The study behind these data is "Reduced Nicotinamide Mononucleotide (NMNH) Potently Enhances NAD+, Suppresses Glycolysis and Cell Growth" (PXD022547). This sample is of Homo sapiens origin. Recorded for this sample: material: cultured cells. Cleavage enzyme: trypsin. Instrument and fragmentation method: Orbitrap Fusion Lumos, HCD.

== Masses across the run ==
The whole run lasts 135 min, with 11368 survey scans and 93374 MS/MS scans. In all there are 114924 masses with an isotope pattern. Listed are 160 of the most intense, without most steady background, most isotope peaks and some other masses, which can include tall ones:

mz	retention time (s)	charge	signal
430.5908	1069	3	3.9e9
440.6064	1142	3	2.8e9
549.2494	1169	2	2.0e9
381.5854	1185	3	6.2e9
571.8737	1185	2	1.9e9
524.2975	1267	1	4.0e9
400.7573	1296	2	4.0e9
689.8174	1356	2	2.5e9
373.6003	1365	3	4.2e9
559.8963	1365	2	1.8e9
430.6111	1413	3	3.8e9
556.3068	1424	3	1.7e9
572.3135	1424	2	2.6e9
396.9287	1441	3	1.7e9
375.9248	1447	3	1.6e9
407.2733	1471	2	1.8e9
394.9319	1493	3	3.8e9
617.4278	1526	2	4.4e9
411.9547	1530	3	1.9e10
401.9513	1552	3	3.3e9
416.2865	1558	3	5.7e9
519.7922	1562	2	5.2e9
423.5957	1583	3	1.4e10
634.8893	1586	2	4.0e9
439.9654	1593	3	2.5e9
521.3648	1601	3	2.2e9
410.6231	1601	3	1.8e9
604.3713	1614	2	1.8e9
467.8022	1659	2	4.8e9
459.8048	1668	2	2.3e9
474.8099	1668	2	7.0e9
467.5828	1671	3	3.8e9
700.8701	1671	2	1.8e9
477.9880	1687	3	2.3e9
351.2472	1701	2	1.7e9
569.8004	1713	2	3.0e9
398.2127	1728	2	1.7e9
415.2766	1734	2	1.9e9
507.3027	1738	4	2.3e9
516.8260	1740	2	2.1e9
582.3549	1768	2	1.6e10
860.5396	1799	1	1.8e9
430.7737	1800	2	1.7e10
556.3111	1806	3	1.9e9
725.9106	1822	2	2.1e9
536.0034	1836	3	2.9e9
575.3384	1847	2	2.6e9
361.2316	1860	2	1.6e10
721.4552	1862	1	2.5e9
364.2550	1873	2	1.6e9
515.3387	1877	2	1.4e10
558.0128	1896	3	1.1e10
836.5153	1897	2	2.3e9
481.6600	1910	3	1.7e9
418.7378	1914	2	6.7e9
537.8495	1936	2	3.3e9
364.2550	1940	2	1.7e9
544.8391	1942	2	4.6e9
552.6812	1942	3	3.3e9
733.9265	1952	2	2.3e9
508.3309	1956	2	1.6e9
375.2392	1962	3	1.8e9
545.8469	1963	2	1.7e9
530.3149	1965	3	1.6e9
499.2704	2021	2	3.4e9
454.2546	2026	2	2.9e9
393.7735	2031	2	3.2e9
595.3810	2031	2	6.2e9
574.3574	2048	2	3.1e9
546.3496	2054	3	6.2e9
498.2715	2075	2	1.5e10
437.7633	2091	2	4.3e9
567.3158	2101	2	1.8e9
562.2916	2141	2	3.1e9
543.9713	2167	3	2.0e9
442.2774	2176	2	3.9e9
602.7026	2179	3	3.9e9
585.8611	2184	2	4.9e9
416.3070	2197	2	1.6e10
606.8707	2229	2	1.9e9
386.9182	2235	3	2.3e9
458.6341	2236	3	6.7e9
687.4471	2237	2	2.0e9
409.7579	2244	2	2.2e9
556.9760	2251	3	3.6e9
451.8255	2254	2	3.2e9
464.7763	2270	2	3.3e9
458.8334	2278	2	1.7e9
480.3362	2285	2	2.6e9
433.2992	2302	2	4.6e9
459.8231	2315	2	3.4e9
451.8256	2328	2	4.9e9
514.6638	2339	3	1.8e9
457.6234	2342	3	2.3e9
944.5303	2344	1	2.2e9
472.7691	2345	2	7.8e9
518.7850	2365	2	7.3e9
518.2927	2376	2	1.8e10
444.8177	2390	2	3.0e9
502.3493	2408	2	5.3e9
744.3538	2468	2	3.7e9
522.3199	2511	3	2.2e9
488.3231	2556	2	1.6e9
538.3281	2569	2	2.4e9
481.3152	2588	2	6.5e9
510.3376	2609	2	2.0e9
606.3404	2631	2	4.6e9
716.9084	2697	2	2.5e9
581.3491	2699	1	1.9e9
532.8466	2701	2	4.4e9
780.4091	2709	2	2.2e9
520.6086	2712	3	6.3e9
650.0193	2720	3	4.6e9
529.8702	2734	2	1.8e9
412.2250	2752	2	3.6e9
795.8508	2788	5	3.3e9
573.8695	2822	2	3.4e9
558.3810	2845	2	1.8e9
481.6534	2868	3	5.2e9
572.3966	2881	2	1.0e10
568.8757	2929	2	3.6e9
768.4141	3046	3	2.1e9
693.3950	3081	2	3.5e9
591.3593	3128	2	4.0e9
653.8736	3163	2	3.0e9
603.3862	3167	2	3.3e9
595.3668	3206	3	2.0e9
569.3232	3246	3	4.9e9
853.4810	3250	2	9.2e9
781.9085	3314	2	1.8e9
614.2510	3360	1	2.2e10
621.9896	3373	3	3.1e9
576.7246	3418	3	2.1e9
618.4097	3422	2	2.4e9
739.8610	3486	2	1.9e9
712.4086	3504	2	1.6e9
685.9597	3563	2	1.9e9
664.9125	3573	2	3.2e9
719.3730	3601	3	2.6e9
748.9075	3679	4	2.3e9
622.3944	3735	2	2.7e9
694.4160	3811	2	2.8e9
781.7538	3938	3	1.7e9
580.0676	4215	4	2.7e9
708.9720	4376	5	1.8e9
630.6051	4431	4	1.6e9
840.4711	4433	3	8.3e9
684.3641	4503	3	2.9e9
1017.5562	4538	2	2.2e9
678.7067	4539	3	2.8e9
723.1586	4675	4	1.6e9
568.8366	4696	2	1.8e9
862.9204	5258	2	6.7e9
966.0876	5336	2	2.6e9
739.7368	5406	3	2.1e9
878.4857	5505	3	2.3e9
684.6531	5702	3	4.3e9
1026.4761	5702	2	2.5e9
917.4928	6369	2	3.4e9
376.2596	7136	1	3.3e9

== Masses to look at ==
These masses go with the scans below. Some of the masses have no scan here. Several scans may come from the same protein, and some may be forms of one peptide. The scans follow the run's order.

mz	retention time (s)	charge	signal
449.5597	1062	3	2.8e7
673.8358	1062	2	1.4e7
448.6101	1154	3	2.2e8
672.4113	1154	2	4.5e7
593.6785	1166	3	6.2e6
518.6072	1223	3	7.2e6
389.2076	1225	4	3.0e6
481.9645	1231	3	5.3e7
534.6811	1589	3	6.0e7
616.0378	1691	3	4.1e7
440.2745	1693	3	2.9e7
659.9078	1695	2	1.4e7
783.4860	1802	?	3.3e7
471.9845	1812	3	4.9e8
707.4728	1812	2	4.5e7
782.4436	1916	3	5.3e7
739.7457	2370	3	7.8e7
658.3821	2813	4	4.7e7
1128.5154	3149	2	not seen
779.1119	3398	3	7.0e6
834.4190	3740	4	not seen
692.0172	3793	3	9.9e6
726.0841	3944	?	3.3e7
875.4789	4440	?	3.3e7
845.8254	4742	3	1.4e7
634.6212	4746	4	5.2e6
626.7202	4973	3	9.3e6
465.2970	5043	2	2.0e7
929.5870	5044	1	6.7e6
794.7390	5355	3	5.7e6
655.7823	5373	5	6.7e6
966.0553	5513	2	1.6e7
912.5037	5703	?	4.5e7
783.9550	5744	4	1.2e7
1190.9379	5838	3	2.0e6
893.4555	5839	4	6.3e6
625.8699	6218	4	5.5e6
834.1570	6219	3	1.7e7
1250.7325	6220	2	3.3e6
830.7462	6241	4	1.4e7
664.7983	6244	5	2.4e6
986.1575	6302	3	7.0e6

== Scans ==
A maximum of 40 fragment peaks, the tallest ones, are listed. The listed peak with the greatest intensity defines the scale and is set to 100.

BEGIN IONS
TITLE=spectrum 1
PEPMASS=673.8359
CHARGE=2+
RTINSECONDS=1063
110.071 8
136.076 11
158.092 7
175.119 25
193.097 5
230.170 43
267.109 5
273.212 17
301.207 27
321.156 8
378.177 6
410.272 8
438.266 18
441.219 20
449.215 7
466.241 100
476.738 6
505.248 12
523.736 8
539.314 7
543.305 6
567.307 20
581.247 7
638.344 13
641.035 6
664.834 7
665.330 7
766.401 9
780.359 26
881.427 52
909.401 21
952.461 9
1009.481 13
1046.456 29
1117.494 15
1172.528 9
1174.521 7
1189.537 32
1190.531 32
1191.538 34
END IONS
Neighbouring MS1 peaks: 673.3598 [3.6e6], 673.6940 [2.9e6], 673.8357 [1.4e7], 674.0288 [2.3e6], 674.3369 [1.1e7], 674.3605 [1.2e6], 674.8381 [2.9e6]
Fragment matches:
175.12 y1
466.24 y4
780.36 y7
909.40 y8
1046.46 y9
523.74 y9(2+)
301.21 b1
438.27 b2
567.31 b3
638.34 b4
766.40 b5
881.43 b6
441.22 b6(2+)
952.46 b7
476.74 b7(2+)
1009.48 b8
505.25 b8(2+)
158.09 y1-NH3
321.16 y2-NH3
378.18 y3-NH3
449.22 y4-NH3
273.21 a1
410.27 a2
539.31 a3
664.83 parent-H2O(2+)
665.33 parent-NH3(2+)
267.11 HE internal
110.07 imm. H
136.08 imm. Y
230.17 intact tag
Peptide candidates:
  [+229.1629]-AHEAQDAGYR (confidence 0.99)

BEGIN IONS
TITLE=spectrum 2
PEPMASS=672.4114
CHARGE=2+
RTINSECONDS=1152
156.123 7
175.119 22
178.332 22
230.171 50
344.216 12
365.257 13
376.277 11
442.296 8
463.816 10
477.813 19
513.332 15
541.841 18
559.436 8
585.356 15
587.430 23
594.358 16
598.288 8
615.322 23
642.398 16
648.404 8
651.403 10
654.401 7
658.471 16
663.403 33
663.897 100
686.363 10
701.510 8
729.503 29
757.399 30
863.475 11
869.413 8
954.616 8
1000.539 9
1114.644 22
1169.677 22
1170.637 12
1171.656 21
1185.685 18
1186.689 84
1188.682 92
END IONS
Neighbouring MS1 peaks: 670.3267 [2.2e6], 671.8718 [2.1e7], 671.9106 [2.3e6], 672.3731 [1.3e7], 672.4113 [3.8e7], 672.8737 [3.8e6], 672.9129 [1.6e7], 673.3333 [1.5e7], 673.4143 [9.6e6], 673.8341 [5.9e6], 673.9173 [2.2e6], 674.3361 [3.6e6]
Fragment matches:
175.12 y1
615.32 y7
686.36 y8
757.40 y9
587.43 b1
658.47 b2
729.50 b3
442.30 b5(2+)
954.62 b6
477.81 b6(2+)
513.33 b7(2+)
541.84 b8(2+)
585.36 b9(2+)
559.44 a1
701.51 a3
663.40 parent-H2O(2+)
663.90 parent-NH3(2+)
230.17 intact tag
Peptide candidates:
  [+229.1629]-K[+229.1629]AAPGAAGSR (confidence 0.99)

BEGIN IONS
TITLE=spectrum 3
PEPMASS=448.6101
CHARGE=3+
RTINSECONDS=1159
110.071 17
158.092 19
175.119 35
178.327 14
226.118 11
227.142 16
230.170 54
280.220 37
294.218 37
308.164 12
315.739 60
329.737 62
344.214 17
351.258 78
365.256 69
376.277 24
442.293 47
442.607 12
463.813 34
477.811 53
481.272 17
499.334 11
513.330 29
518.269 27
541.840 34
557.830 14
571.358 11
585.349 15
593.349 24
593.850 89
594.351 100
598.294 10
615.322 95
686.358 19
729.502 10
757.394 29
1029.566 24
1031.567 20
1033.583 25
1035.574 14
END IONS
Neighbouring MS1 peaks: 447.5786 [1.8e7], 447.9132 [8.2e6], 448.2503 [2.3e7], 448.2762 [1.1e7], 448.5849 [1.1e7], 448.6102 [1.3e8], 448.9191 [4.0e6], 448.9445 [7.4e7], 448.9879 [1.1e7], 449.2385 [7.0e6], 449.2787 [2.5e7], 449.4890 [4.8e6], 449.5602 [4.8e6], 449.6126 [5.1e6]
Same neutral mass as scan 2, in a different charge state and at about the same time. The peaks in common include scan 2's b5(2+), b6(2+), b7(2+), b8(2+), y1, y7, y8 and y9.
Fragment matches:
175.12 y1
518.27 y6
615.32 y7
308.16 y7(2+)
686.36 y8
757.39 y9
294.22 b1(2+)
329.74 b2(2+)
729.50 b3
365.26 b3(2+)
442.29 b5(2+)
477.81 b6(2+)
513.33 b7(2+)
541.84 b8(2+)
158.09 y1-NH3
598.29 y7-NH3
442.61 parent-H2O(3+)
226.12 APG internal
230.17 intact tag
Peptide candidates:
  [+229.1629]-K[+229.1629]AAPGAAGSR (confidence 0.99)

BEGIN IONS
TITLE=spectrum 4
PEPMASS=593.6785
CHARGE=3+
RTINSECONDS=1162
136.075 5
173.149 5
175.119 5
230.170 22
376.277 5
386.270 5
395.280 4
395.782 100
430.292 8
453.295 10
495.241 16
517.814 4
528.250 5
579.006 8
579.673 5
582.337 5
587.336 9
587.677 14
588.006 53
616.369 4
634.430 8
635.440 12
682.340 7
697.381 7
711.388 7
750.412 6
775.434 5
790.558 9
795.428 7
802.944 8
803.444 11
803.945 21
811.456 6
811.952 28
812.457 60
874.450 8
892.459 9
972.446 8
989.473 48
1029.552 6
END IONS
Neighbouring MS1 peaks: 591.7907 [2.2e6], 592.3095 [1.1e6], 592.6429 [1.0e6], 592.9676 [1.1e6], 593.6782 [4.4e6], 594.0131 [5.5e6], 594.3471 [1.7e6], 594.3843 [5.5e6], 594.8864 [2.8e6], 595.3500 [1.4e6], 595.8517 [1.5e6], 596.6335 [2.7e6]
Fragment matches:
376.28 y1
790.56 y3
395.78 y3(2+)
453.30 y4(2+)
517.81 y5(2+)
582.34 y6(2+)
697.38 y8(2+)
386.27 b1
616.37 b3
874.45 b5
989.47 b6
495.24 b6(2+)
972.45 b6-NH3
587.68 parent-H2O(3+)
588.01 parent-NH3(3+)
230.17 intact tag
Peptide candidates:
  [+229.1629]-RTEEEN[+0.9840]GK[+229.1629]K[+229.1629] (confidence 0.99)

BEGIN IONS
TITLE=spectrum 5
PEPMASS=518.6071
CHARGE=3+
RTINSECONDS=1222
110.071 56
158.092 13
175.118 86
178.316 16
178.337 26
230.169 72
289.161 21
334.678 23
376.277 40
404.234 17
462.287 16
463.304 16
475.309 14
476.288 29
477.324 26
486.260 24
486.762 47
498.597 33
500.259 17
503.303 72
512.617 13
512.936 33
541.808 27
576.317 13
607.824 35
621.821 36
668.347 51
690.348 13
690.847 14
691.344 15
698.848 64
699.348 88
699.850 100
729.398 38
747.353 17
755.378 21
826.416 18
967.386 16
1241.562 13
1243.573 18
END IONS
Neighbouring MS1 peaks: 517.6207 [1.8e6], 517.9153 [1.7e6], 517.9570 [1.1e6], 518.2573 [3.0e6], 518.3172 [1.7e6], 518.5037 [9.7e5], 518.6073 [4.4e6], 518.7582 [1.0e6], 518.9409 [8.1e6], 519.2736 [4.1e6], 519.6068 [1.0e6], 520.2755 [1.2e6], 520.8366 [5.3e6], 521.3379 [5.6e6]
Fragment matches:
175.12 y1
967.39 y8
476.29 b5(2+)
541.81 b6(2+)
621.82 b7(2+)
690.35 b8(2+)
158.09 y1-NH3
512.94 parent-NH3(3+)
110.07 imm. H
230.17 intact tag
690.85 b8(2+) isotope
691.34 b8(2+) 2nd isotope
Peptide candidates:
  [+229.1629]-K[+229.1629]GGSYMC[+57.0215]HR (confidence 0.98)

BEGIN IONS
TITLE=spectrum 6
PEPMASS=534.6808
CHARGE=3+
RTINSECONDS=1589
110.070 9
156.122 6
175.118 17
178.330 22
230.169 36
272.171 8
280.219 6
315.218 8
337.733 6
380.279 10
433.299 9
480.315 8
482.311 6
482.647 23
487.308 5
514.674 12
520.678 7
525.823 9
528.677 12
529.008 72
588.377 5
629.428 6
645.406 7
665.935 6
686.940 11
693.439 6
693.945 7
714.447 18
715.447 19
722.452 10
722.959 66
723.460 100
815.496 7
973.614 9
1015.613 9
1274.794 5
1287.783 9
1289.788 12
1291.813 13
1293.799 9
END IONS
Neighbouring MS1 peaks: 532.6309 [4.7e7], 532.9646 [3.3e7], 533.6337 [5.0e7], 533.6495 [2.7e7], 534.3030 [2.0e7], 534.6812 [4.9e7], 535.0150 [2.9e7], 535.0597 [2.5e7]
Fragment matches:
175.12 y1
272.17 y2
629.43 y3
315.22 y3(2+)
815.50 y5
1015.61 y7
337.73 b2(2+)
973.61 b5
487.31 b5(2+)
665.94 b6(2+)
528.68 parent-H2O(3+)
529.01 parent-NH3(3+)
230.17 intact tag
Peptide candidates:
  [+229.1629]-K[+229.1629]SLGEK[+229.1629]PR (confidence 0.99)

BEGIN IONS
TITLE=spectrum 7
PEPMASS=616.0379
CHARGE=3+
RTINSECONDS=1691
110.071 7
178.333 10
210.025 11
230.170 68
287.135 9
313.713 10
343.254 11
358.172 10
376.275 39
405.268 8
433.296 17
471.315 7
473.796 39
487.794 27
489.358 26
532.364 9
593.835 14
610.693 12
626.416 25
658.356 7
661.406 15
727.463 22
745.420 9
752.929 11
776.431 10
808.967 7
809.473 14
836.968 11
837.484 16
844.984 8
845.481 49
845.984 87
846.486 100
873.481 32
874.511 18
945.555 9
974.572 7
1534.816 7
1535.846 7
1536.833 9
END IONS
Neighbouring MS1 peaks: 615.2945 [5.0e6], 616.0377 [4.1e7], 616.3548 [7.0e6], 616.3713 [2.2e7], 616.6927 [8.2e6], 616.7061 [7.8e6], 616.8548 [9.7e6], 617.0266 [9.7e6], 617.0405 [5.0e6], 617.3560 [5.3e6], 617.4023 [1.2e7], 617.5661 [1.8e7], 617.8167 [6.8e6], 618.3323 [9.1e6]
Fragment matches:
376.28 y1
343.25 b1
471.32 b2
230.17 intact tag
Peptide candidates:
  [+229.1629]-LQEQEK[+229.1629]QQK[+229.1629] (confidence 0.90)

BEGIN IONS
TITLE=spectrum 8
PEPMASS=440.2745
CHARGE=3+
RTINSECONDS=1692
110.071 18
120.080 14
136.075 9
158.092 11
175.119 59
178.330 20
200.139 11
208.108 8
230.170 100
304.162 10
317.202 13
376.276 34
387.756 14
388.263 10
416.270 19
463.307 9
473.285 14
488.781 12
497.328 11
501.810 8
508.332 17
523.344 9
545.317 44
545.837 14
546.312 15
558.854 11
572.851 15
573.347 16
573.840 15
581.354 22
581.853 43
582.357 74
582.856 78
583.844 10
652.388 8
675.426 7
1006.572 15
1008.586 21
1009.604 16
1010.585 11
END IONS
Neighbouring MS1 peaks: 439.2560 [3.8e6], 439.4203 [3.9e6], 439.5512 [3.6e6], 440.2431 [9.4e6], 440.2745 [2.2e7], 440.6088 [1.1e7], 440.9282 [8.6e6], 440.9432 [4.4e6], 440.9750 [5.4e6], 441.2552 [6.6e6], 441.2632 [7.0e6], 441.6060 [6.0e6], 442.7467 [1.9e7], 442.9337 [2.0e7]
Fragment matches:
175.12 y1
304.16 y2
387.76 y4(2+)
501.81 y6(2+)
317.20 b1
416.27 b2
545.32 b3
508.33 b5(2+)
572.85 b6(2+)
158.09 y1-NH3
230.17 intact tag
573.35 b6(2+) isotope
Peptide candidates:
  [+229.1629]-SVELK[+229.1629]ER (confidence 0.98)

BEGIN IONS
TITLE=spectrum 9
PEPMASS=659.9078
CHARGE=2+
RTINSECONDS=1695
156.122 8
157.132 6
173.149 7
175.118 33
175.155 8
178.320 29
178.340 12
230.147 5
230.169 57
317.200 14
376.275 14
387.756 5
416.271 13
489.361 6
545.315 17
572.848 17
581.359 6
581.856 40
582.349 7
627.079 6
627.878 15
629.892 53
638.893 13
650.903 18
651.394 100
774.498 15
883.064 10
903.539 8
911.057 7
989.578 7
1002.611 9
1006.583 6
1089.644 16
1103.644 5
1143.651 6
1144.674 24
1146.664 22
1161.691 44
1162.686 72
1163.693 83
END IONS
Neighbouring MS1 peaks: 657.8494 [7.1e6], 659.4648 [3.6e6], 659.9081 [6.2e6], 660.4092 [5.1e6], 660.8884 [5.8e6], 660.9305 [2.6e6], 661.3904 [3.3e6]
The same neutral mass as scan 8, in a different charge state and at about the same time. Shared peaks include that scan's b1, b2, b3, b6(2+), y1 and y4(2+).
Fragment matches:
175.12 y1
774.50 y4
387.76 y4(2+)
903.54 y5
1002.61 y6
317.20 b1
416.27 b2
545.32 b3
572.85 b6(2+)
650.90 parent-H2O(2+)
651.39 parent-NH3(2+)
230.17 intact tag
Peptide candidates:
  [+229.1629]-SVELK[+229.1629]ER (confidence 0.80)

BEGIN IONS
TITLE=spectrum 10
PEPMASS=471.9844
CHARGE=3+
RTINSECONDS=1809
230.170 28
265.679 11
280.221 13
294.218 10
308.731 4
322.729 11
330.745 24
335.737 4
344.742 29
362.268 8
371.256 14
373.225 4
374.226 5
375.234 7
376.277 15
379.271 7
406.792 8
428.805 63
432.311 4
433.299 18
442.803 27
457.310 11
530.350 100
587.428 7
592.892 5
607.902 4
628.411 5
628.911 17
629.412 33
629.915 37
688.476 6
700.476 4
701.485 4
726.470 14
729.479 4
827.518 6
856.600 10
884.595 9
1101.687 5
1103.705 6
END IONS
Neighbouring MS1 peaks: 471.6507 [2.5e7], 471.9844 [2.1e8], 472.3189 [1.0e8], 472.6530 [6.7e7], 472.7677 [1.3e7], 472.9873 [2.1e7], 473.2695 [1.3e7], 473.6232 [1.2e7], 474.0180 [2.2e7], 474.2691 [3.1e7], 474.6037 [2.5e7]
Fragment matches:
376.28 y1
433.30 y2
530.35 y3
265.68 y3(2+)
629.41 y4
726.47 y5
827.52 y6
587.43 b1
294.22 b1(2+)
688.48 b2
344.74 b2(2+)
884.60 b4
442.80 b4(2+)
335.74 b2-H2O(2+)
856.60 a4
230.17 intact tag
Peptide candidates:
  [+229.1629]-K[+229.1629]TPVPGK[+229.1629] (confidence 0.99)

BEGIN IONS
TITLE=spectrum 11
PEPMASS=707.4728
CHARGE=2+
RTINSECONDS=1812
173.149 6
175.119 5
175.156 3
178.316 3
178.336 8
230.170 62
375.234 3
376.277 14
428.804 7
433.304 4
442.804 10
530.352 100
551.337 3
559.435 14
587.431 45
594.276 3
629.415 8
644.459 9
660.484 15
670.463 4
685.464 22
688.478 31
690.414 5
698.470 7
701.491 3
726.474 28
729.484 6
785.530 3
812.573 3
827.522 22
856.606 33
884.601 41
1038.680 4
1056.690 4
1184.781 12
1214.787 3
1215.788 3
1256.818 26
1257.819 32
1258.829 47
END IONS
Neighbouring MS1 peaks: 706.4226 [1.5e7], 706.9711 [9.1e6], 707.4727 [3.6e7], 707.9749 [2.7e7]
The same neutral mass as scan 10, at another charge and at about the same time. Shared peaks include scan 10's b4, b4(2+), y1, y2, y3, y4, y5 and y6.
Fragment matches:
376.28 y1
433.30 y2
530.35 y3
629.42 y4
726.47 y5
827.52 y6
587.43 b1
688.48 b2
785.53 b3
884.60 b4
442.80 b4(2+)
1038.68 b6
670.46 b2-H2O
559.44 a1
660.48 a2
856.61 a4
698.47 parent-H2O(2+)
230.17 intact tag
Peptide candidates:
  [+229.1629]-K[+229.1629]TPVPGK[+229.1629] (confidence 0.99)

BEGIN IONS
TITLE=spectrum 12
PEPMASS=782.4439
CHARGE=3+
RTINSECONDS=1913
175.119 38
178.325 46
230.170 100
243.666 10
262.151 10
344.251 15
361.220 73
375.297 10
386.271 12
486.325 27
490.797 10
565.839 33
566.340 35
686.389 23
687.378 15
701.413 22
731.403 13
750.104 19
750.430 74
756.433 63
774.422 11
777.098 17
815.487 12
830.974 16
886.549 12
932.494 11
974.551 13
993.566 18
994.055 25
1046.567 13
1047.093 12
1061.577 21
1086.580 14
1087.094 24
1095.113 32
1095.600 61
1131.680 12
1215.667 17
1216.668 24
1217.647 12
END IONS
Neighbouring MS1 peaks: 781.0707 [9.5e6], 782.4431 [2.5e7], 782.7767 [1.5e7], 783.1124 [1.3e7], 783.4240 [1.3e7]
Fragment matches:
175.12 y1
262.15 y2
361.22 y3
686.39 y6
565.84 y8(2+)
486.33 b2
243.67 b2(2+)
701.41 b4
1215.67 b10
230.17 intact tag
566.34 y8(2+) isotope
1216.67 b10 isotope
Peptide candidates:
  K[+229.1629]QQSIAGSADSK[+229.1629]PIDVSR (confidence 0.45)
  [+229.1629]-KQQSIAGSADSK[+229.1629]PIDVSR (confidence 0.45)
Localization is not certain.

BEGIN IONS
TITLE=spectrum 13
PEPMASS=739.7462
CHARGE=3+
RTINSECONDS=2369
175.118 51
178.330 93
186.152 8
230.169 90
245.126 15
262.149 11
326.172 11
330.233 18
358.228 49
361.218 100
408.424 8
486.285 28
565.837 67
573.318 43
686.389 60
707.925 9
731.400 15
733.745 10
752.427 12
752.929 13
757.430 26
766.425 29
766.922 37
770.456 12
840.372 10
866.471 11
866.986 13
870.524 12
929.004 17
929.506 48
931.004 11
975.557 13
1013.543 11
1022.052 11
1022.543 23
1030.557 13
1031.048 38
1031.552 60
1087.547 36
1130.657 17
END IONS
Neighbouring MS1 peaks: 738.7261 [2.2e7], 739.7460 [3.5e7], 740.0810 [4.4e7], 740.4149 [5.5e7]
Fragment matches:
175.12 y1
262.15 y2
361.22 y3
686.39 y6
1130.66 y8
565.84 y8(2+)
866.47 y15(2+)
358.23 b1
486.29 b2
573.32 b3
757.43 b5
1087.55 b9
766.43 b11(2+)
929.00 b14(2+)
1022.05 b16(2+)
245.13 y2-NH3
1013.54 b16-NH3(2+)
330.23 a1
733.75 parent-H2O(3+)
326.17 PID internal
230.17 intact tag
766.92 b11(2+) isotope
Peptide candidates:
  [+229.1629]-QQSIAGSADSK[+229.1629]PIDVSR (confidence 0.99)

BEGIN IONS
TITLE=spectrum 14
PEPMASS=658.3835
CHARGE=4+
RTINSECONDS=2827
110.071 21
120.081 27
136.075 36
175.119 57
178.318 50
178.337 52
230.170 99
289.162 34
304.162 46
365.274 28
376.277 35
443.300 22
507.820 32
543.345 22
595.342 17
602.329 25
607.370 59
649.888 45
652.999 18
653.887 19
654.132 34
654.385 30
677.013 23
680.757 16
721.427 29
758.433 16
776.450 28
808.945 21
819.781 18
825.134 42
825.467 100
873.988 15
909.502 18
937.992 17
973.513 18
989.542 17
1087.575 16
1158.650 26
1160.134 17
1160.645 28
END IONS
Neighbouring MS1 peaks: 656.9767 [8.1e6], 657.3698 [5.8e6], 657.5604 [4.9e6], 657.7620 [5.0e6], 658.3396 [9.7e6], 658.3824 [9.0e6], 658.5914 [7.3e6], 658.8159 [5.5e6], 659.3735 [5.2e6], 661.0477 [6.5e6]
Fragment matches:
175.12 y1
304.16 y2
595.34 y8(2+)
808.95 y12(2+)
443.30 b4(2+)
507.82 b5(2+)
543.35 b6(2+)
607.37 b7(2+)
721.43 b9(2+)
680.76 b12(3+)
776.45 b15(3+)
653.89 parent-H2O(4+)
654.13 parent-NH3(4+)
230.17 intact tag
654.39 parent-NH3(4+) isotope
Peptide candidates:
  [+229.1629]-K[+229.1629]GIQEAQVELQK[+229.1629]ASEER (confidence 0.99)

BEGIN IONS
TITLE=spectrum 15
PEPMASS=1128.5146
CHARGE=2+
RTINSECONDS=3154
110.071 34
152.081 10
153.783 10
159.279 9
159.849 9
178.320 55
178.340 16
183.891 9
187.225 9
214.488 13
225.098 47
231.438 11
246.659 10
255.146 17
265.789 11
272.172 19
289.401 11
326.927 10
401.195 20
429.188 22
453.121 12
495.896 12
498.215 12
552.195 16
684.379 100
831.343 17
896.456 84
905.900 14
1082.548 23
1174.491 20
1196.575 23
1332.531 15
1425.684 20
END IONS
Fragment matches:
272.17 y2
684.38 y6
896.46 y8
1082.55 y9
1196.58 y10
1425.68 y12
225.10 b2
429.19 b4
831.34 b7
1174.49 b10
255.15 y2-NH3
905.90 y15-NH3(2+)
401.20 a4
110.07 imm. H
Peptide candidates:
  HSGFC[+57.0215]LETQNWPDAVNQPR (confidence 0.90)

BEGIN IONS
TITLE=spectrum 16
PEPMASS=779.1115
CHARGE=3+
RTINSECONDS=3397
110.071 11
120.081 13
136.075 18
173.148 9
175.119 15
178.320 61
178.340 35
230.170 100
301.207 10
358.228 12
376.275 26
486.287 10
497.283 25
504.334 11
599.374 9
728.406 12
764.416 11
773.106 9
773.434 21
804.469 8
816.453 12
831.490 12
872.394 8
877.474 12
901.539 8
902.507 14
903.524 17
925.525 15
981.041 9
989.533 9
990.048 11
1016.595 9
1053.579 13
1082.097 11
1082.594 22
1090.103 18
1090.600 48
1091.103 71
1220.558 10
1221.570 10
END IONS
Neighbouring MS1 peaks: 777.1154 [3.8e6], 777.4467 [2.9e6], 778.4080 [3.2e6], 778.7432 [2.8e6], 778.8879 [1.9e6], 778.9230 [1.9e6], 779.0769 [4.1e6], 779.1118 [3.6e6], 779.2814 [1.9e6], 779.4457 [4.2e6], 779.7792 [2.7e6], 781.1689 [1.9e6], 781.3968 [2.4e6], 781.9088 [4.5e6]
Fragment matches:
376.28 y1
504.33 y2
804.47 y9(2+)
925.53 y11(2+)
358.23 b1
486.29 b2
599.37 b3
728.41 b4
981.04 y12-NH3(2+)
773.11 parent-H2O(3+)
773.43 parent-NH3(3+)
120.08 imm. F
230.17 intact tag
Peptide candidates:
  [+229.1629]-QQLENNLEEFK[+229.1629]QK[+229.1629] (confidence 0.99)

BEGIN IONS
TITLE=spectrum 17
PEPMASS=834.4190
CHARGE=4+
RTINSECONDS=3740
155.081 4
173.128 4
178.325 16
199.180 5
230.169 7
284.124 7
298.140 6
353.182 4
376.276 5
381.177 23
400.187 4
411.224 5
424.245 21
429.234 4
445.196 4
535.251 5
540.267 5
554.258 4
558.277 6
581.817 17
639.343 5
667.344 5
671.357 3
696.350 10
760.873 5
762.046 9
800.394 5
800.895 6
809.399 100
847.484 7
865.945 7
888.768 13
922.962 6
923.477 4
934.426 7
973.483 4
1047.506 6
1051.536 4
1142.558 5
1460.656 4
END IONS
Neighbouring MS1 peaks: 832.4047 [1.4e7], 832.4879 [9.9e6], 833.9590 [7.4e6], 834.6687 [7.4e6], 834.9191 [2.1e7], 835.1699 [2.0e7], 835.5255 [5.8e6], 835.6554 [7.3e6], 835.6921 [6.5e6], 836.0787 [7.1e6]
Fragment matches:
376.28 y1
847.48 y5
424.25 y5(2+)
581.82 y8(2+)
696.35 y10(2+)
760.87 y11(2+)
809.40 y12(2+)
865.95 y13(2+)
922.96 y14(2+)
973.48 y15(2+)
1142.56 y19(2+)
762.05 y19(3+)
888.77 y23(3+)
429.23 b4
671.36 b6
1051.54 b10
800.39 y12-H2O(2+)
411.22 b4-H2O
199.18 a2
155.08 PG internal
284.12 PGE internal
381.18 EPPG internal
445.20 DSLE internal
535.25 PPGEPG internal
554.26 PGPSTN internal
230.17 intact tag
800.90 y12-H2O(2+) isotope
Peptide candidates:
  LLDSLEPPGEPGPSTNIPENDTVDGREEK[+229.1629] (confidence 0.85)

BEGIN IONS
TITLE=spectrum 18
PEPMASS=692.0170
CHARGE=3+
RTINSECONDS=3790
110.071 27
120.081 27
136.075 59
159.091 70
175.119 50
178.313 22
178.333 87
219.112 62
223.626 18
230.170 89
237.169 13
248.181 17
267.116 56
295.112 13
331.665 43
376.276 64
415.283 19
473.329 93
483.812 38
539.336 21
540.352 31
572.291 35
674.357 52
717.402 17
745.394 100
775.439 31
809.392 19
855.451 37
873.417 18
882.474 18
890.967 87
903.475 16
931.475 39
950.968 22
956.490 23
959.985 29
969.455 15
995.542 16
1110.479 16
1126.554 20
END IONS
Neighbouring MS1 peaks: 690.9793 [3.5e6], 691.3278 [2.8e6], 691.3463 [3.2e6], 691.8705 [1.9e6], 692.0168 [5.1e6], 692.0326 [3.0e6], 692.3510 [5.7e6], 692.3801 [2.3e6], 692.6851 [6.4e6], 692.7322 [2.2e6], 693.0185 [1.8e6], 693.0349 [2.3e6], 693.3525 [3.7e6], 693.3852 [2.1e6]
Fragment matches:
175.12 y1
223.63 y3(2+)
331.67 y5(2+)
572.29 y10(2+)
674.36 b4
745.39 b5
931.48 b6
873.42 y7-NH3
1126.55 y10-NH3
717.40 a5
903.48 a6
159.09 imm. W
230.17 intact tag
Peptide candidates:
  [+229.1629]-LDSEAWPGVLDSERDR (confidence 0.90)

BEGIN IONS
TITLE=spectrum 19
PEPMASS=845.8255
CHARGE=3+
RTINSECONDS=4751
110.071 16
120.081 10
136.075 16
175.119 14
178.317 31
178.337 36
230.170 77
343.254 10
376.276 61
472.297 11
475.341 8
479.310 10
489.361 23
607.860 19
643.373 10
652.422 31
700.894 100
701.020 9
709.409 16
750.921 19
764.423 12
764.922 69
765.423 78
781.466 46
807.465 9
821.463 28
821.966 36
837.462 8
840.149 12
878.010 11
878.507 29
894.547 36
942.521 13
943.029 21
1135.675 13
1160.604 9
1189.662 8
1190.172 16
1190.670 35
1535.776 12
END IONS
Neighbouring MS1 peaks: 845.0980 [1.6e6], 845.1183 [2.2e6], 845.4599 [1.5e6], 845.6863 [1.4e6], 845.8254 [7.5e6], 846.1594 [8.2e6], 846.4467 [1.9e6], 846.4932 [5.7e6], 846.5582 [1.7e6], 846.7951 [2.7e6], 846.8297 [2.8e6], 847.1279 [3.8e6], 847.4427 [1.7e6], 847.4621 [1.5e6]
Fragment matches:
376.28 y1
489.36 y2
652.42 y3
781.47 y4
894.55 y5
343.25 b1
472.30 b2
479.31 b4(2+)
607.86 b7(2+)
643.37 b8(2+)
700.89 b9(2+)
764.92 b10(2+)
821.46 b11(2+)
878.01 b12(2+)
942.52 b13(2+)
840.15 parent-NH3(3+)
136.08 imm. Y
230.17 intact tag
765.42 b10(2+) isotope
821.97 b11(2+) isotope
943.03 b13(2+) isotope
Peptide candidates:
  [+229.1629]-LEQK[+229.1629]GAEADQIIEYLK[+229.1629] (confidence 0.99)

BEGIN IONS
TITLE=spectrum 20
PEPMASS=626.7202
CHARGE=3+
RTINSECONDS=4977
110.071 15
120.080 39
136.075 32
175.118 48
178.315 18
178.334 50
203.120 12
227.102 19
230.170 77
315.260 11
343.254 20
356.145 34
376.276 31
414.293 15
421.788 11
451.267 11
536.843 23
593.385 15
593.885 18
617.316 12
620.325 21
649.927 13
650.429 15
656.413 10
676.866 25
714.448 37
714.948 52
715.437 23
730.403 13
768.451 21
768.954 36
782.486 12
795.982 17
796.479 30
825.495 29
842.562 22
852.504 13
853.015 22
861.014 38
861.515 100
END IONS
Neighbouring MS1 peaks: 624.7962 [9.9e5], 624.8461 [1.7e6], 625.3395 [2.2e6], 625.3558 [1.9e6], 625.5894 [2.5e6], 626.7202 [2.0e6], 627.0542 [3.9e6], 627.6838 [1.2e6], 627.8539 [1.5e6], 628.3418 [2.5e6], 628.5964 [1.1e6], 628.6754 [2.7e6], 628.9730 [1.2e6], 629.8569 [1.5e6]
Fragment matches:
175.12 y1
451.27 y3
768.45 y11(2+)
343.25 b1
414.29 b2
536.84 b6(2+)
593.39 b7(2+)
649.93 b8(2+)
714.45 b9(2+)
795.98 b10(2+)
315.26 a1
136.08 imm. Y
230.17 intact tag
593.89 b7(2+) isotope
650.43 b8(2+) isotope
714.95 b9(2+) isotope
768.95 y11(2+) isotope
796.48 b10(2+) isotope
Peptide candidates:
  [+229.1629]-LAATEK[+229.1629]LLEYLR (confidence 0.99)

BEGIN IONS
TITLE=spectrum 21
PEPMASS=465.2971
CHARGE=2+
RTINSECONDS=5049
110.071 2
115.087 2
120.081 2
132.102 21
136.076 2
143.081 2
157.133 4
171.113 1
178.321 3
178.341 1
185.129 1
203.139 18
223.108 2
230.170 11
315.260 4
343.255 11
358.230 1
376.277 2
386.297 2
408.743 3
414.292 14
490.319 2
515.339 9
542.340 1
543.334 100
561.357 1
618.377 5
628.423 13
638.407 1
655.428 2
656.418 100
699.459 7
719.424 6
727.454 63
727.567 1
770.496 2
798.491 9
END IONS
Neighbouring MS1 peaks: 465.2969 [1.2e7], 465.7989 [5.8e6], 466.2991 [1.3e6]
Fragment matches:
132.10 y1
203.14 y2
343.26 b1
414.29 b2
543.33 b3
656.42 b4
727.45 b5
798.49 b6
185.13 y2-H2O
638.41 b4-H2O
315.26 a1
386.30 a2
515.34 a3
628.42 a4
699.46 a5
770.50 a6
115.09 AA-CO internal
143.08 AA internal
230.17 intact tag
Peptide candidates:
  [+229.1629]-LAELAAL (confidence 0.85)
  [+229.1629]-IAELAAL (confidence 0.15)
The sequence fits with Ile and with Leu.

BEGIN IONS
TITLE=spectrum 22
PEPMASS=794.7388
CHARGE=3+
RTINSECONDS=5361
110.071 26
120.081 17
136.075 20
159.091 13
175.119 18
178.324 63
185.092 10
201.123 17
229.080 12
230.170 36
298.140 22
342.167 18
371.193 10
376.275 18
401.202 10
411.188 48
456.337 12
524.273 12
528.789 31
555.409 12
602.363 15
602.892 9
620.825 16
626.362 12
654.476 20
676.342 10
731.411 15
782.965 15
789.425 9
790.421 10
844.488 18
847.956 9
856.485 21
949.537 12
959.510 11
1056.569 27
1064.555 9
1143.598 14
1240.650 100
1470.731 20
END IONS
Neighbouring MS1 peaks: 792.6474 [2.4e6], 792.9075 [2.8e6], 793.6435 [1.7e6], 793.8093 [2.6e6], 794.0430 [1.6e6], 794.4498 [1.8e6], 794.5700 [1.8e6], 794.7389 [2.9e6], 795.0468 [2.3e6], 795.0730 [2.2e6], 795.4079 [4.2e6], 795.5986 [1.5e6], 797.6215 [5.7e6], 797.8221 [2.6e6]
Fragment matches: none
Peptide candidates: none found

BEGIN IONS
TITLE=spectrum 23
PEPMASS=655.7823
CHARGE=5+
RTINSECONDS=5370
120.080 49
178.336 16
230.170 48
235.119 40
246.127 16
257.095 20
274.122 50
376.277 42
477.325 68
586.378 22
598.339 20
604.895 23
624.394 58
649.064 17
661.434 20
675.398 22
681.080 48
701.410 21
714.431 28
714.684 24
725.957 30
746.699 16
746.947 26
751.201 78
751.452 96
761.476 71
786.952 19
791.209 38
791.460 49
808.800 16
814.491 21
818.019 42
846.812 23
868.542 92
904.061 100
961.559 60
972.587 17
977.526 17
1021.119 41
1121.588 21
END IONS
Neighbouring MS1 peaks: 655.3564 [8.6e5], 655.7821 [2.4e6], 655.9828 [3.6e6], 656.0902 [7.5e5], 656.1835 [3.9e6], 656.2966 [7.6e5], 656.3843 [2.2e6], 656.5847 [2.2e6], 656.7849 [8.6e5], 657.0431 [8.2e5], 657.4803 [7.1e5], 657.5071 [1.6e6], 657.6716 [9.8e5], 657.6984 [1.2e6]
Fragment matches:
376.28 y1
477.33 y2
624.39 y3
604.90 y6(2+)
661.43 y7(2+)
725.96 y8(2+)
761.48 y9(2+)
818.02 y10(2+)
868.54 y11(2+)
904.06 y12(2+)
972.59 y13(2+)
1021.12 y14(2+)
681.08 y14(3+)
274.12 b2
977.53 b15(2+)
808.80 b17(3+)
846.81 b18(3+)
246.13 a2
235.12 PH internal
586.38 LDK[+229.1629] internal
701.41 DK[+229.1629]VE internal
120.08 imm. F
230.17 intact tag
Peptide candidates:
  LC[+57.0215]FLDK[+229.1629]VEPHATIAEIK[+229.1629]NLFTK[+229.1629] (confidence 0.99)

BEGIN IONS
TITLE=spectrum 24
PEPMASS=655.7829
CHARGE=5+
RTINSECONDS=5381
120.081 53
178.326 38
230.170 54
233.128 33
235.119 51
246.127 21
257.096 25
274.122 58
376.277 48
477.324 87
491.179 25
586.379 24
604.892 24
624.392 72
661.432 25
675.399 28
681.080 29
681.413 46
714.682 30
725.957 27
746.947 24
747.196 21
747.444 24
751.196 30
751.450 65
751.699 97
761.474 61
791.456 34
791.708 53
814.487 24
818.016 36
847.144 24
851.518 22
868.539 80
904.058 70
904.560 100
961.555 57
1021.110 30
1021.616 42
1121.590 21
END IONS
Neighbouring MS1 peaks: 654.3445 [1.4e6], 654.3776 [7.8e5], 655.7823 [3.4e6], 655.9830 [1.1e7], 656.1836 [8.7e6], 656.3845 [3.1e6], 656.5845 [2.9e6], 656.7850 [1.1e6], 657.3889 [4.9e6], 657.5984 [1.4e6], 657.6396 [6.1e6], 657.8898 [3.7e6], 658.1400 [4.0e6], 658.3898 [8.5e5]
The same precursor as scan 23 and at about the same time. Recurring here: that scan's y7(2+), y8(2+), y9(2+), y10(2+), y11(2+), y12(2+), y14(2+) and y14(3+).
Fragment matches:
376.28 y1
477.32 y2
624.39 y3
851.52 y5
604.89 y6(2+)
661.43 y7(2+)
725.96 y8(2+)
761.47 y9(2+)
818.02 y10(2+)
868.54 y11(2+)
904.06 y12(2+)
1021.11 y14(2+)
681.08 y14(3+)
274.12 b2
246.13 a2
235.12 PH internal
586.38 LDK[+229.1629] internal
120.08 imm. F
230.17 intact tag
681.41 y14(3+) isotope
904.56 y12(2+) isotope
1021.62 y14(2+) isotope
Peptide candidates:
  LC[+57.0215]FLDK[+229.1629]VEPHATIAEIK[+229.1629]NLFTK[+229.1629] (confidence 0.99)

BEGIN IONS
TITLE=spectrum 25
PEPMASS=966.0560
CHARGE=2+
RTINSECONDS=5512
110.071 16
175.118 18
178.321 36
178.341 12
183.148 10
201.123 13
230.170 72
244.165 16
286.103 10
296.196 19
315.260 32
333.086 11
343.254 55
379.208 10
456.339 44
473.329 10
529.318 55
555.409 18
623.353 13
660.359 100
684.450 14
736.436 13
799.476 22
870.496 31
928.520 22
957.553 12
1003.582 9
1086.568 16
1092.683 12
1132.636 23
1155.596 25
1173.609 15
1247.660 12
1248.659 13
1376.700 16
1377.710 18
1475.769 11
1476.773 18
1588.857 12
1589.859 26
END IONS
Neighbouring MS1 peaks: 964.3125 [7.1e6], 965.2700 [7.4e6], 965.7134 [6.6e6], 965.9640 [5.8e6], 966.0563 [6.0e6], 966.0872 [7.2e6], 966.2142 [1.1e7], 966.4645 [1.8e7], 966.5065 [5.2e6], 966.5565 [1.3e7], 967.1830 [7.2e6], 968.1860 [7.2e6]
Fragment matches:
175.12 y1
1003.58 y9
1132.64 y10
1247.66 y11
1376.70 y12
1475.77 y13
1588.86 y14
343.25 b1
456.34 b2
555.41 b3
684.45 b4
799.48 b5
928.52 b6
315.26 a1
957.55 parent-NH3(2+)
296.20 PVV internal
230.17 intact tag
1248.66 y11 isotope
1377.71 y12 isotope
1476.77 y13 isotope
Peptide candidates:
  [+229.1629]-ILVEDELSSPVVVFR (confidence 0.99)

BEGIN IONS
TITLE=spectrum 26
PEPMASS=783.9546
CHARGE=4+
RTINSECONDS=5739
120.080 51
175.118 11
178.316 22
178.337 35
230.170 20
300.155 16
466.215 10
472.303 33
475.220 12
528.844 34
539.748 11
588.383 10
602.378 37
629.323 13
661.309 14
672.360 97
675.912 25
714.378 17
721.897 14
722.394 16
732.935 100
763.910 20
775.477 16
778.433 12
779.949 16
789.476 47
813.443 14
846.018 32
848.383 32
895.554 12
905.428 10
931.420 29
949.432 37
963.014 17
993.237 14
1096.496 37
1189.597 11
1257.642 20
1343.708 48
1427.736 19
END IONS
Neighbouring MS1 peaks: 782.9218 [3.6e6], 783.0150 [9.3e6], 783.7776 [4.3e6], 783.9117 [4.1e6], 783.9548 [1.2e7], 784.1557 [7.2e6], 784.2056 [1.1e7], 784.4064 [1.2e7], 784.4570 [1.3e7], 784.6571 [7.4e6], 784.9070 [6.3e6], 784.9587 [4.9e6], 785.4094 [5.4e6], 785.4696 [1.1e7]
Fragment matches:
175.12 y1
789.48 y4
1343.71 y10
672.36 y10(2+)
721.90 y11(2+)
778.43 y12(2+)
472.30 b4(2+)
528.84 b5(2+)
602.38 b6(2+)
675.91 b7(2+)
732.94 b8(2+)
846.02 b10(2+)
895.55 b11(2+)
120.08 imm. F
230.17 intact tag
722.39 y11(2+) isotope
Peptide candidates:
  [+229.1629]-NLK[+229.1629]EIFFNILVPGAEEAQK[+229.1629]ER (confidence 0.99)

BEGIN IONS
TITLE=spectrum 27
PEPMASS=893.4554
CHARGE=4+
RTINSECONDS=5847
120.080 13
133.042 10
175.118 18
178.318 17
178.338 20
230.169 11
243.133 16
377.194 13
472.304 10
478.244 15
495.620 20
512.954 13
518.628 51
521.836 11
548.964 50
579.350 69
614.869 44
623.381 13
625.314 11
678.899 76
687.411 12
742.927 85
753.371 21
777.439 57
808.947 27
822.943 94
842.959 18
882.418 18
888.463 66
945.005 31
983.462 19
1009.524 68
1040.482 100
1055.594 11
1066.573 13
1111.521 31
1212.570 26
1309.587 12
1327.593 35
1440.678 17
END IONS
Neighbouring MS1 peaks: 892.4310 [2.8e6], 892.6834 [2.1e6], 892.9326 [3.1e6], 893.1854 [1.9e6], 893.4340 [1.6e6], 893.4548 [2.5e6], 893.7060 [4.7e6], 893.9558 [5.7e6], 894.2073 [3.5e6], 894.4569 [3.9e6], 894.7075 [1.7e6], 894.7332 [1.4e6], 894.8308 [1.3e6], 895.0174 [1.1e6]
Fragment matches:
175.12 y1
377.19 y3
478.24 y4
625.31 y5
753.37 y6
882.42 y7
983.46 y8
1040.48 y9
1111.52 y10
1212.57 y11
1327.59 y12
1440.68 y13
472.30 b4(2+)
521.84 b5(2+)
579.35 b6(2+)
614.87 b7(2+)
678.90 b8(2+)
742.93 b9(2+)
822.94 b10(2+)
888.46 b11(2+)
945.01 b12(2+)
1009.52 b13(2+)
1309.59 y12-H2O
243.13 LE internal
120.08 imm. F
133.04 imm. C(cam)
230.17 intact tag
Peptide candidates:
  [+229.1629]-K[+229.1629]QVEVDAQQC[+57.0215]MLEILDTAGTEQFTAMR (confidence 0.99)

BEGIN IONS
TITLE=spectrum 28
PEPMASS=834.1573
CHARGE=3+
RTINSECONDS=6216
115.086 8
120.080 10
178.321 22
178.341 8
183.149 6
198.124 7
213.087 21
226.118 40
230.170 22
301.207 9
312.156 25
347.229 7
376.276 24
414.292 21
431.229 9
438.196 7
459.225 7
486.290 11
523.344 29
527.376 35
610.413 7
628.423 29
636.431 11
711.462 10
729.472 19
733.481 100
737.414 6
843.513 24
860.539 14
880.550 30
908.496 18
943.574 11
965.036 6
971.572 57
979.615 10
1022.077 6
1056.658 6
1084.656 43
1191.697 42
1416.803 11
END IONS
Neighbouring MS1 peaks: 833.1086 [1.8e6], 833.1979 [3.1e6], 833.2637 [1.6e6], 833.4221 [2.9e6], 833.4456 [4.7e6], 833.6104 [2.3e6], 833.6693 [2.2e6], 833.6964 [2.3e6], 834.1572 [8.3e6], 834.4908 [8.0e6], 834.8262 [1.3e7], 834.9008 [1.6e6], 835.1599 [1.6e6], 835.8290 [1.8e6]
Fragment matches:
376.28 y1
523.34 y2
636.43 y3
733.48 y4
880.55 y5
979.62 y6
1191.70 y8
1416.80 y10
301.21 b1
414.29 b2
527.38 b3
628.42 b4
729.47 b5
843.51 b6
971.57 b7
1084.66 b8
610.41 b4-H2O
711.46 b5-H2O
943.57 a7
1056.66 a8
198.12 PQ-CO internal
213.09 PD internal
226.12 PQ internal
312.16 PDV internal
438.20 PQPD internal
459.23 PDVF internal
120.08 imm. F
230.17 intact tag
Peptide candidates:
  [+229.1629]-ALLTTNQLPQPDVFPLFK[+229.1629] (confidence 0.99)

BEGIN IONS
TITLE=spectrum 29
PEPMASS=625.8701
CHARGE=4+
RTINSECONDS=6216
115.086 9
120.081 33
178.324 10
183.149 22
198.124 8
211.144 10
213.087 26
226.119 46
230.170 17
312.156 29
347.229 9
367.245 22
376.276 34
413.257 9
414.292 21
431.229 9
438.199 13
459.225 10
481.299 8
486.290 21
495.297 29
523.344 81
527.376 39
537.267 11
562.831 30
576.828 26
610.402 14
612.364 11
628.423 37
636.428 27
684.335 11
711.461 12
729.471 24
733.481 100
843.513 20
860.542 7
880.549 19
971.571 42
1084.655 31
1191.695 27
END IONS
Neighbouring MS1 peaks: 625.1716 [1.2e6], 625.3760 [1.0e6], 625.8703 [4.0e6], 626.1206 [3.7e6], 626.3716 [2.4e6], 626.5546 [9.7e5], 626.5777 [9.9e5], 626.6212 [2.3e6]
The same neutral mass as scan 28, at another charge and at about the same time. The peaks in common include that scan's b7, b8, y1, y2, y3, y4, y5 and y8.
Fragment matches:
376.28 y1
523.34 y2
636.43 y3
733.48 y4
367.25 y4(2+)
880.55 y5
1191.70 y8
414.29 b2
527.38 b3
628.42 b4
729.47 b5
843.51 b6
971.57 b7
1084.66 b8
711.46 b5-H2O
183.15 LP-CO internal
198.12 PQ-CO internal
211.14 LP internal
213.09 PD internal
226.12 PQ internal
312.16 PDV internal
438.20 PQPD internal
459.23 PDVF internal
537.27 PQPDV internal
684.34 PQPDVF internal
120.08 imm. F
230.17 intact tag
Peptide candidates:
  [+229.1629]-ALLTTNQLPQPDVFPLFK[+229.1629] (confidence 0.99)

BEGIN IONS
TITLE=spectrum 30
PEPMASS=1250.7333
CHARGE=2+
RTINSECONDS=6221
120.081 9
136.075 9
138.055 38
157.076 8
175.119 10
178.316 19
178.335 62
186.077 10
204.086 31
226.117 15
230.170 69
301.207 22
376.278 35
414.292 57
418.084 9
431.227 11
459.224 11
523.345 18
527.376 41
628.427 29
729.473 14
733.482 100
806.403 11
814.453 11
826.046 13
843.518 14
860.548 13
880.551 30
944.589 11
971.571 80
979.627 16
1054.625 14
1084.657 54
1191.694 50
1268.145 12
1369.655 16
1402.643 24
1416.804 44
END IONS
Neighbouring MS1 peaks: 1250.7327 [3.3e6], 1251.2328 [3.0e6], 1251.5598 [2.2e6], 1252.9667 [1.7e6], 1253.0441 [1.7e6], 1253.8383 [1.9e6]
The same neutral mass as scan 29, at another charge and at about the same time. The peaks in common include scan 29's b6, b7, b8, y1, y2, y4, y5 and y8.
Fragment matches:
376.28 y1
523.35 y2
733.48 y4
880.55 y5
979.63 y6
1191.69 y8
1416.80 y10
301.21 b1
414.29 b2
527.38 b3
628.43 b4
729.47 b5
843.52 b6
971.57 b7
1084.66 b8
226.12 PQ internal
459.22 PDVF internal
120.08 imm. F
230.17 intact tag
Peptide candidates:
  [+229.1629]-ALLTTNQLPQPDVFPLFK[+229.1629] (confidence 0.99)

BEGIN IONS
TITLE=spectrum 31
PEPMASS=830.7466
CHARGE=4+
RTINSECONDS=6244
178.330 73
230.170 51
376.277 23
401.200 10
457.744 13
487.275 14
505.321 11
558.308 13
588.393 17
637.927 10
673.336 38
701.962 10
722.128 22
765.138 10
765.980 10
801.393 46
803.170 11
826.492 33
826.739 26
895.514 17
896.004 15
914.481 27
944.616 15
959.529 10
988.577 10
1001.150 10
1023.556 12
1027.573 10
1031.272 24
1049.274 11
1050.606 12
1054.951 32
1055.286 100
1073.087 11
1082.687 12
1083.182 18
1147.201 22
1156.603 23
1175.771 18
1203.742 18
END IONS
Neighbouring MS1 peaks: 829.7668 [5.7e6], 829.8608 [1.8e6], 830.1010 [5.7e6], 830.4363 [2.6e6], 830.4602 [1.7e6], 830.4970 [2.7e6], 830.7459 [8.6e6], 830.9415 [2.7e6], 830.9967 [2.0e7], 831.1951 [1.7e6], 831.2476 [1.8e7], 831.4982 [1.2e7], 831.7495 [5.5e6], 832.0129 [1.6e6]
Fragment matches:
376.28 y1
505.32 y2
1175.77 y6
588.39 y6(2+)
637.93 y7(2+)
701.96 y8(2+)
765.98 y9(2+)
944.62 y10(2+)
1001.15 y11(2+)
1082.69 y12(2+)
722.13 y12(3+)
1147.20 y13(2+)
765.14 y13(3+)
1203.74 y14(2+)
487.28 b3
558.31 b4
673.34 b5
801.39 b6
914.48 b7
1027.57 b8
1156.60 b9
895.51 b12(2+)
959.53 b13(2+)
1023.56 b14(2+)
1073.09 b15(2+)
826.49 parent-NH3(4+)
230.17 intact tag
826.74 parent-NH3(4+) isotope
1083.18 y12(2+) isotope
Peptide candidates:
  [+229.1629]-GAEADQIIEYLK[+229.1629]QQVSLLK[+229.1629]EK[+229.1629] (confidence 0.99)

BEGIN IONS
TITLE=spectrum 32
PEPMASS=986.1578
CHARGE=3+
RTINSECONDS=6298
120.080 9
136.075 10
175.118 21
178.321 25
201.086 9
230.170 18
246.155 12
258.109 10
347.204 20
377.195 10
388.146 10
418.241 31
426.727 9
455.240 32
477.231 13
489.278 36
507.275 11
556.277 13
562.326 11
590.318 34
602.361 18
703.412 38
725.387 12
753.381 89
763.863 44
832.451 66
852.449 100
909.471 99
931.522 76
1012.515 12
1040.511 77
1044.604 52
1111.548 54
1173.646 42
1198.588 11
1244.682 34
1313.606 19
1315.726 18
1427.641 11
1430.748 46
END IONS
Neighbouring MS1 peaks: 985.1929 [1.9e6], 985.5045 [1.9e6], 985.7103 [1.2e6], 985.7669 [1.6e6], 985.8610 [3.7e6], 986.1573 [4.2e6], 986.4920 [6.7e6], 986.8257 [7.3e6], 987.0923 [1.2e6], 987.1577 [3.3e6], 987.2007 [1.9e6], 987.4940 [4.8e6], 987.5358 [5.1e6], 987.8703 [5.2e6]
Fragment matches:
175.12 y1
246.16 y2
347.20 y3
418.24 y4
489.28 y5
602.36 y6
703.41 y7
832.45 y8
931.52 y9
1044.60 y10
1173.65 y11
1244.68 y12
1315.73 y13
1430.75 y14
477.23 b2
590.32 b3
753.38 b4
852.45 b5
909.47 b6
1040.51 b7
1111.55 b8
1198.59 b9
1313.61 b10
1427.64 b11
562.33 a3
725.39 a4
1012.52 a7
201.09 AE internal
258.11 DAA internal
388.15 ASDN internal
136.08 imm. Y
230.17 intact tag
Peptide candidates:
  [+229.1629]-SC[+57.0215]LYVGMASDNVDAAELVETIAATAR (confidence 0.99)

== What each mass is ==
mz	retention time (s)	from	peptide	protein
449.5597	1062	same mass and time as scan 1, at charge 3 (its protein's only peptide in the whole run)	[+229.1629]-AHEAQDAGYR	PPP3CA (or a close relative) (rests on one peptide)
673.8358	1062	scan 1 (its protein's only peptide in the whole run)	[+229.1629]-AHEAQDAGYR	PPP3CA (or a close relative) (rests on one peptide)
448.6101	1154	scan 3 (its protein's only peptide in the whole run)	[+229.1629]-K[+229.1629]AAPGAAGSR	H1-10 (rests on one peptide)
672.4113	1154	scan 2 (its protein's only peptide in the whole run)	[+229.1629]-K[+229.1629]AAPGAAGSR	H1-10 (rests on one peptide)
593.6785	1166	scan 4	[+229.1629]-RTEEEN[+0.9840]GK[+229.1629]K[+229.1629]	PDXDC1 (or a close relative)
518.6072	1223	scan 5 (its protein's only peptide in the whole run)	[+229.1629]-K[+229.1629]GGSYMC[+57.0215]HR	SUMF1 (rests on one peptide)
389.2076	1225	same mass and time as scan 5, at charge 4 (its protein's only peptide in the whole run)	[+229.1629]-K[+229.1629]GGSYMC[+57.0215]HR	SUMF1 (rests on one peptide)
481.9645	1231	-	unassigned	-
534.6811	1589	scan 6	[+229.1629]-K[+229.1629]SLGEK[+229.1629]PR	MYBBP1A
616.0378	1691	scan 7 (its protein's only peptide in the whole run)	[+229.1629]-LQEQEK[+229.1629]QQK[+229.1629]	SPAG7 (rests on one peptide)
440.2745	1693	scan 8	[+229.1629]-SVELK[+229.1629]ER	ANKLE2
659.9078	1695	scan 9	[+229.1629]-SVELK[+229.1629]ER (uncertain)	ANKLE2, if the peptide is right
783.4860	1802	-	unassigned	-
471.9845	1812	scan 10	[+229.1629]-K[+229.1629]TPVPGK[+229.1629]	RAP1B (or a close relative)
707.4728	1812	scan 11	[+229.1629]-K[+229.1629]TPVPGK[+229.1629]	RAP1B (or a close relative)
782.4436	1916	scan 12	K[+229.1629]QQSIAGSADSK[+229.1629]PIDVSR (site uncertain)	AIMP1
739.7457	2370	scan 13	[+229.1629]-QQSIAGSADSK[+229.1629]PIDVSR	AIMP1
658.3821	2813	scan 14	[+229.1629]-K[+229.1629]GIQEAQVELQK[+229.1629]ASEER	PDXDC1
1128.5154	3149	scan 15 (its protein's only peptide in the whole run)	HSGFC[+57.0215]LETQNWPDAVNQPR	GALM (rests on one peptide)
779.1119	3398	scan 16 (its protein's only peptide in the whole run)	[+229.1629]-QQLENNLEEFK[+229.1629]QK[+229.1629]	CENPF (rests on one peptide)
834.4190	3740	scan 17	LLDSLEPPGEPGPSTNIPENDTVDGREEK[+229.1629]	TFG
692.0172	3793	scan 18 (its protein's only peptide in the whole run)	[+229.1629]-LDSEAWPGVLDSERDR	WWC1 (rests on one peptide)
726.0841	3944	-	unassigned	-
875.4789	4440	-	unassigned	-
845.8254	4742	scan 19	[+229.1629]-LEQK[+229.1629]GAEADQIIEYLK[+229.1629]	AIMP1
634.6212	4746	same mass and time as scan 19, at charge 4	[+229.1629]-LEQK[+229.1629]GAEADQIIEYLK[+229.1629]	AIMP1
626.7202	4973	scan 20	[+229.1629]-LAATEK[+229.1629]LLEYLR	MYBBP1A
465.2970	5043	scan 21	[+229.1629]-LAELAAL	ANKLE2 (or a close relative)
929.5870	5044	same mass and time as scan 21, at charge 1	[+229.1629]-LAELAAL	ANKLE2 (or a close relative)
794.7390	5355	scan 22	unassigned	-
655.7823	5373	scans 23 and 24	LC[+57.0215]FLDK[+229.1629]VEPHATIAEIK[+229.1629]NLFTK[+229.1629]	TECR
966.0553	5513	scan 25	[+229.1629]-ILVEDELSSPVVVFR	PDXDC1 (or a close relative)
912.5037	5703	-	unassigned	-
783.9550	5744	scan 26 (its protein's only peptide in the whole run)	[+229.1629]-NLK[+229.1629]EIFFNILVPGAEEAQK[+229.1629]ER	OS9 (rests on one peptide)
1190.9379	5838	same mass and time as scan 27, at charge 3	[+229.1629]-K[+229.1629]QVEVDAQQC[+57.0215]MLEILDTAGTEQFTAMR	RAP1B
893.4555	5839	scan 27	[+229.1629]-K[+229.1629]QVEVDAQQC[+57.0215]MLEILDTAGTEQFTAMR	RAP1B
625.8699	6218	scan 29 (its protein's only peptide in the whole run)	[+229.1629]-ALLTTNQLPQPDVFPLFK[+229.1629]	AATF (rests on one peptide)
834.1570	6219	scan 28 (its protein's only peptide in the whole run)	[+229.1629]-ALLTTNQLPQPDVFPLFK[+229.1629]	AATF (rests on one peptide)
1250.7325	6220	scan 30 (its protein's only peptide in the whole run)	[+229.1629]-ALLTTNQLPQPDVFPLFK[+229.1629]	AATF (rests on one peptide)
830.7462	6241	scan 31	[+229.1629]-GAEADQIIEYLK[+229.1629]QQVSLLK[+229.1629]EK[+229.1629]	AIMP1
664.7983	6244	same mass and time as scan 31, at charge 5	[+229.1629]-GAEADQIIEYLK[+229.1629]QQVSLLK[+229.1629]EK[+229.1629]	AIMP1
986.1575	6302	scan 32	[+229.1629]-SC[+57.0215]LYVGMASDNVDAAELVETIAATAR	PDXDC1

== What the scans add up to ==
- Scans 4, 14, 25 and 32: 4 peptides of Pyridoxal-dependent decarboxylase domain-containing protein 1 (PDXDC1, Q6P996). These scans cover residues 33-41, 379-393, 572-597 and 615-631 of its 788 residues. 2 of the peptides could also come from a close relative.
- Scans 6 and 20: 2 peptides of Myb-binding protein 1A (MYBBP1A, Q9BQG0). These scans cover residues 51-62 and 626-633 of its 1328 residues.
- Scans 8 and 21: 2 peptides of Ankyrin repeat and LEM domain-containing protein 2 (ANKLE2, Q86XL3). These scans cover residues 461-467 and 932-938 of its 938 residues. 1 of the peptides could also come from a close relative. Scan 9 may belong here too.
- Scans 10, 11 and 27: 2 peptides of Ras-related protein Rap-1b (RAP1B, P61224). These scans cover residues 42-68 and 168-174 of its 184 residues. 1 of the peptides could also come from a close relative.
- Scans 12, 13, 19 and 31: 4 peptides of Aminoacyl tRNA synthase complex-interacting multifunctional protein 1 (AIMP1, Q12904). These scans cover residues 11-35 and 137-154 of its 312 residues.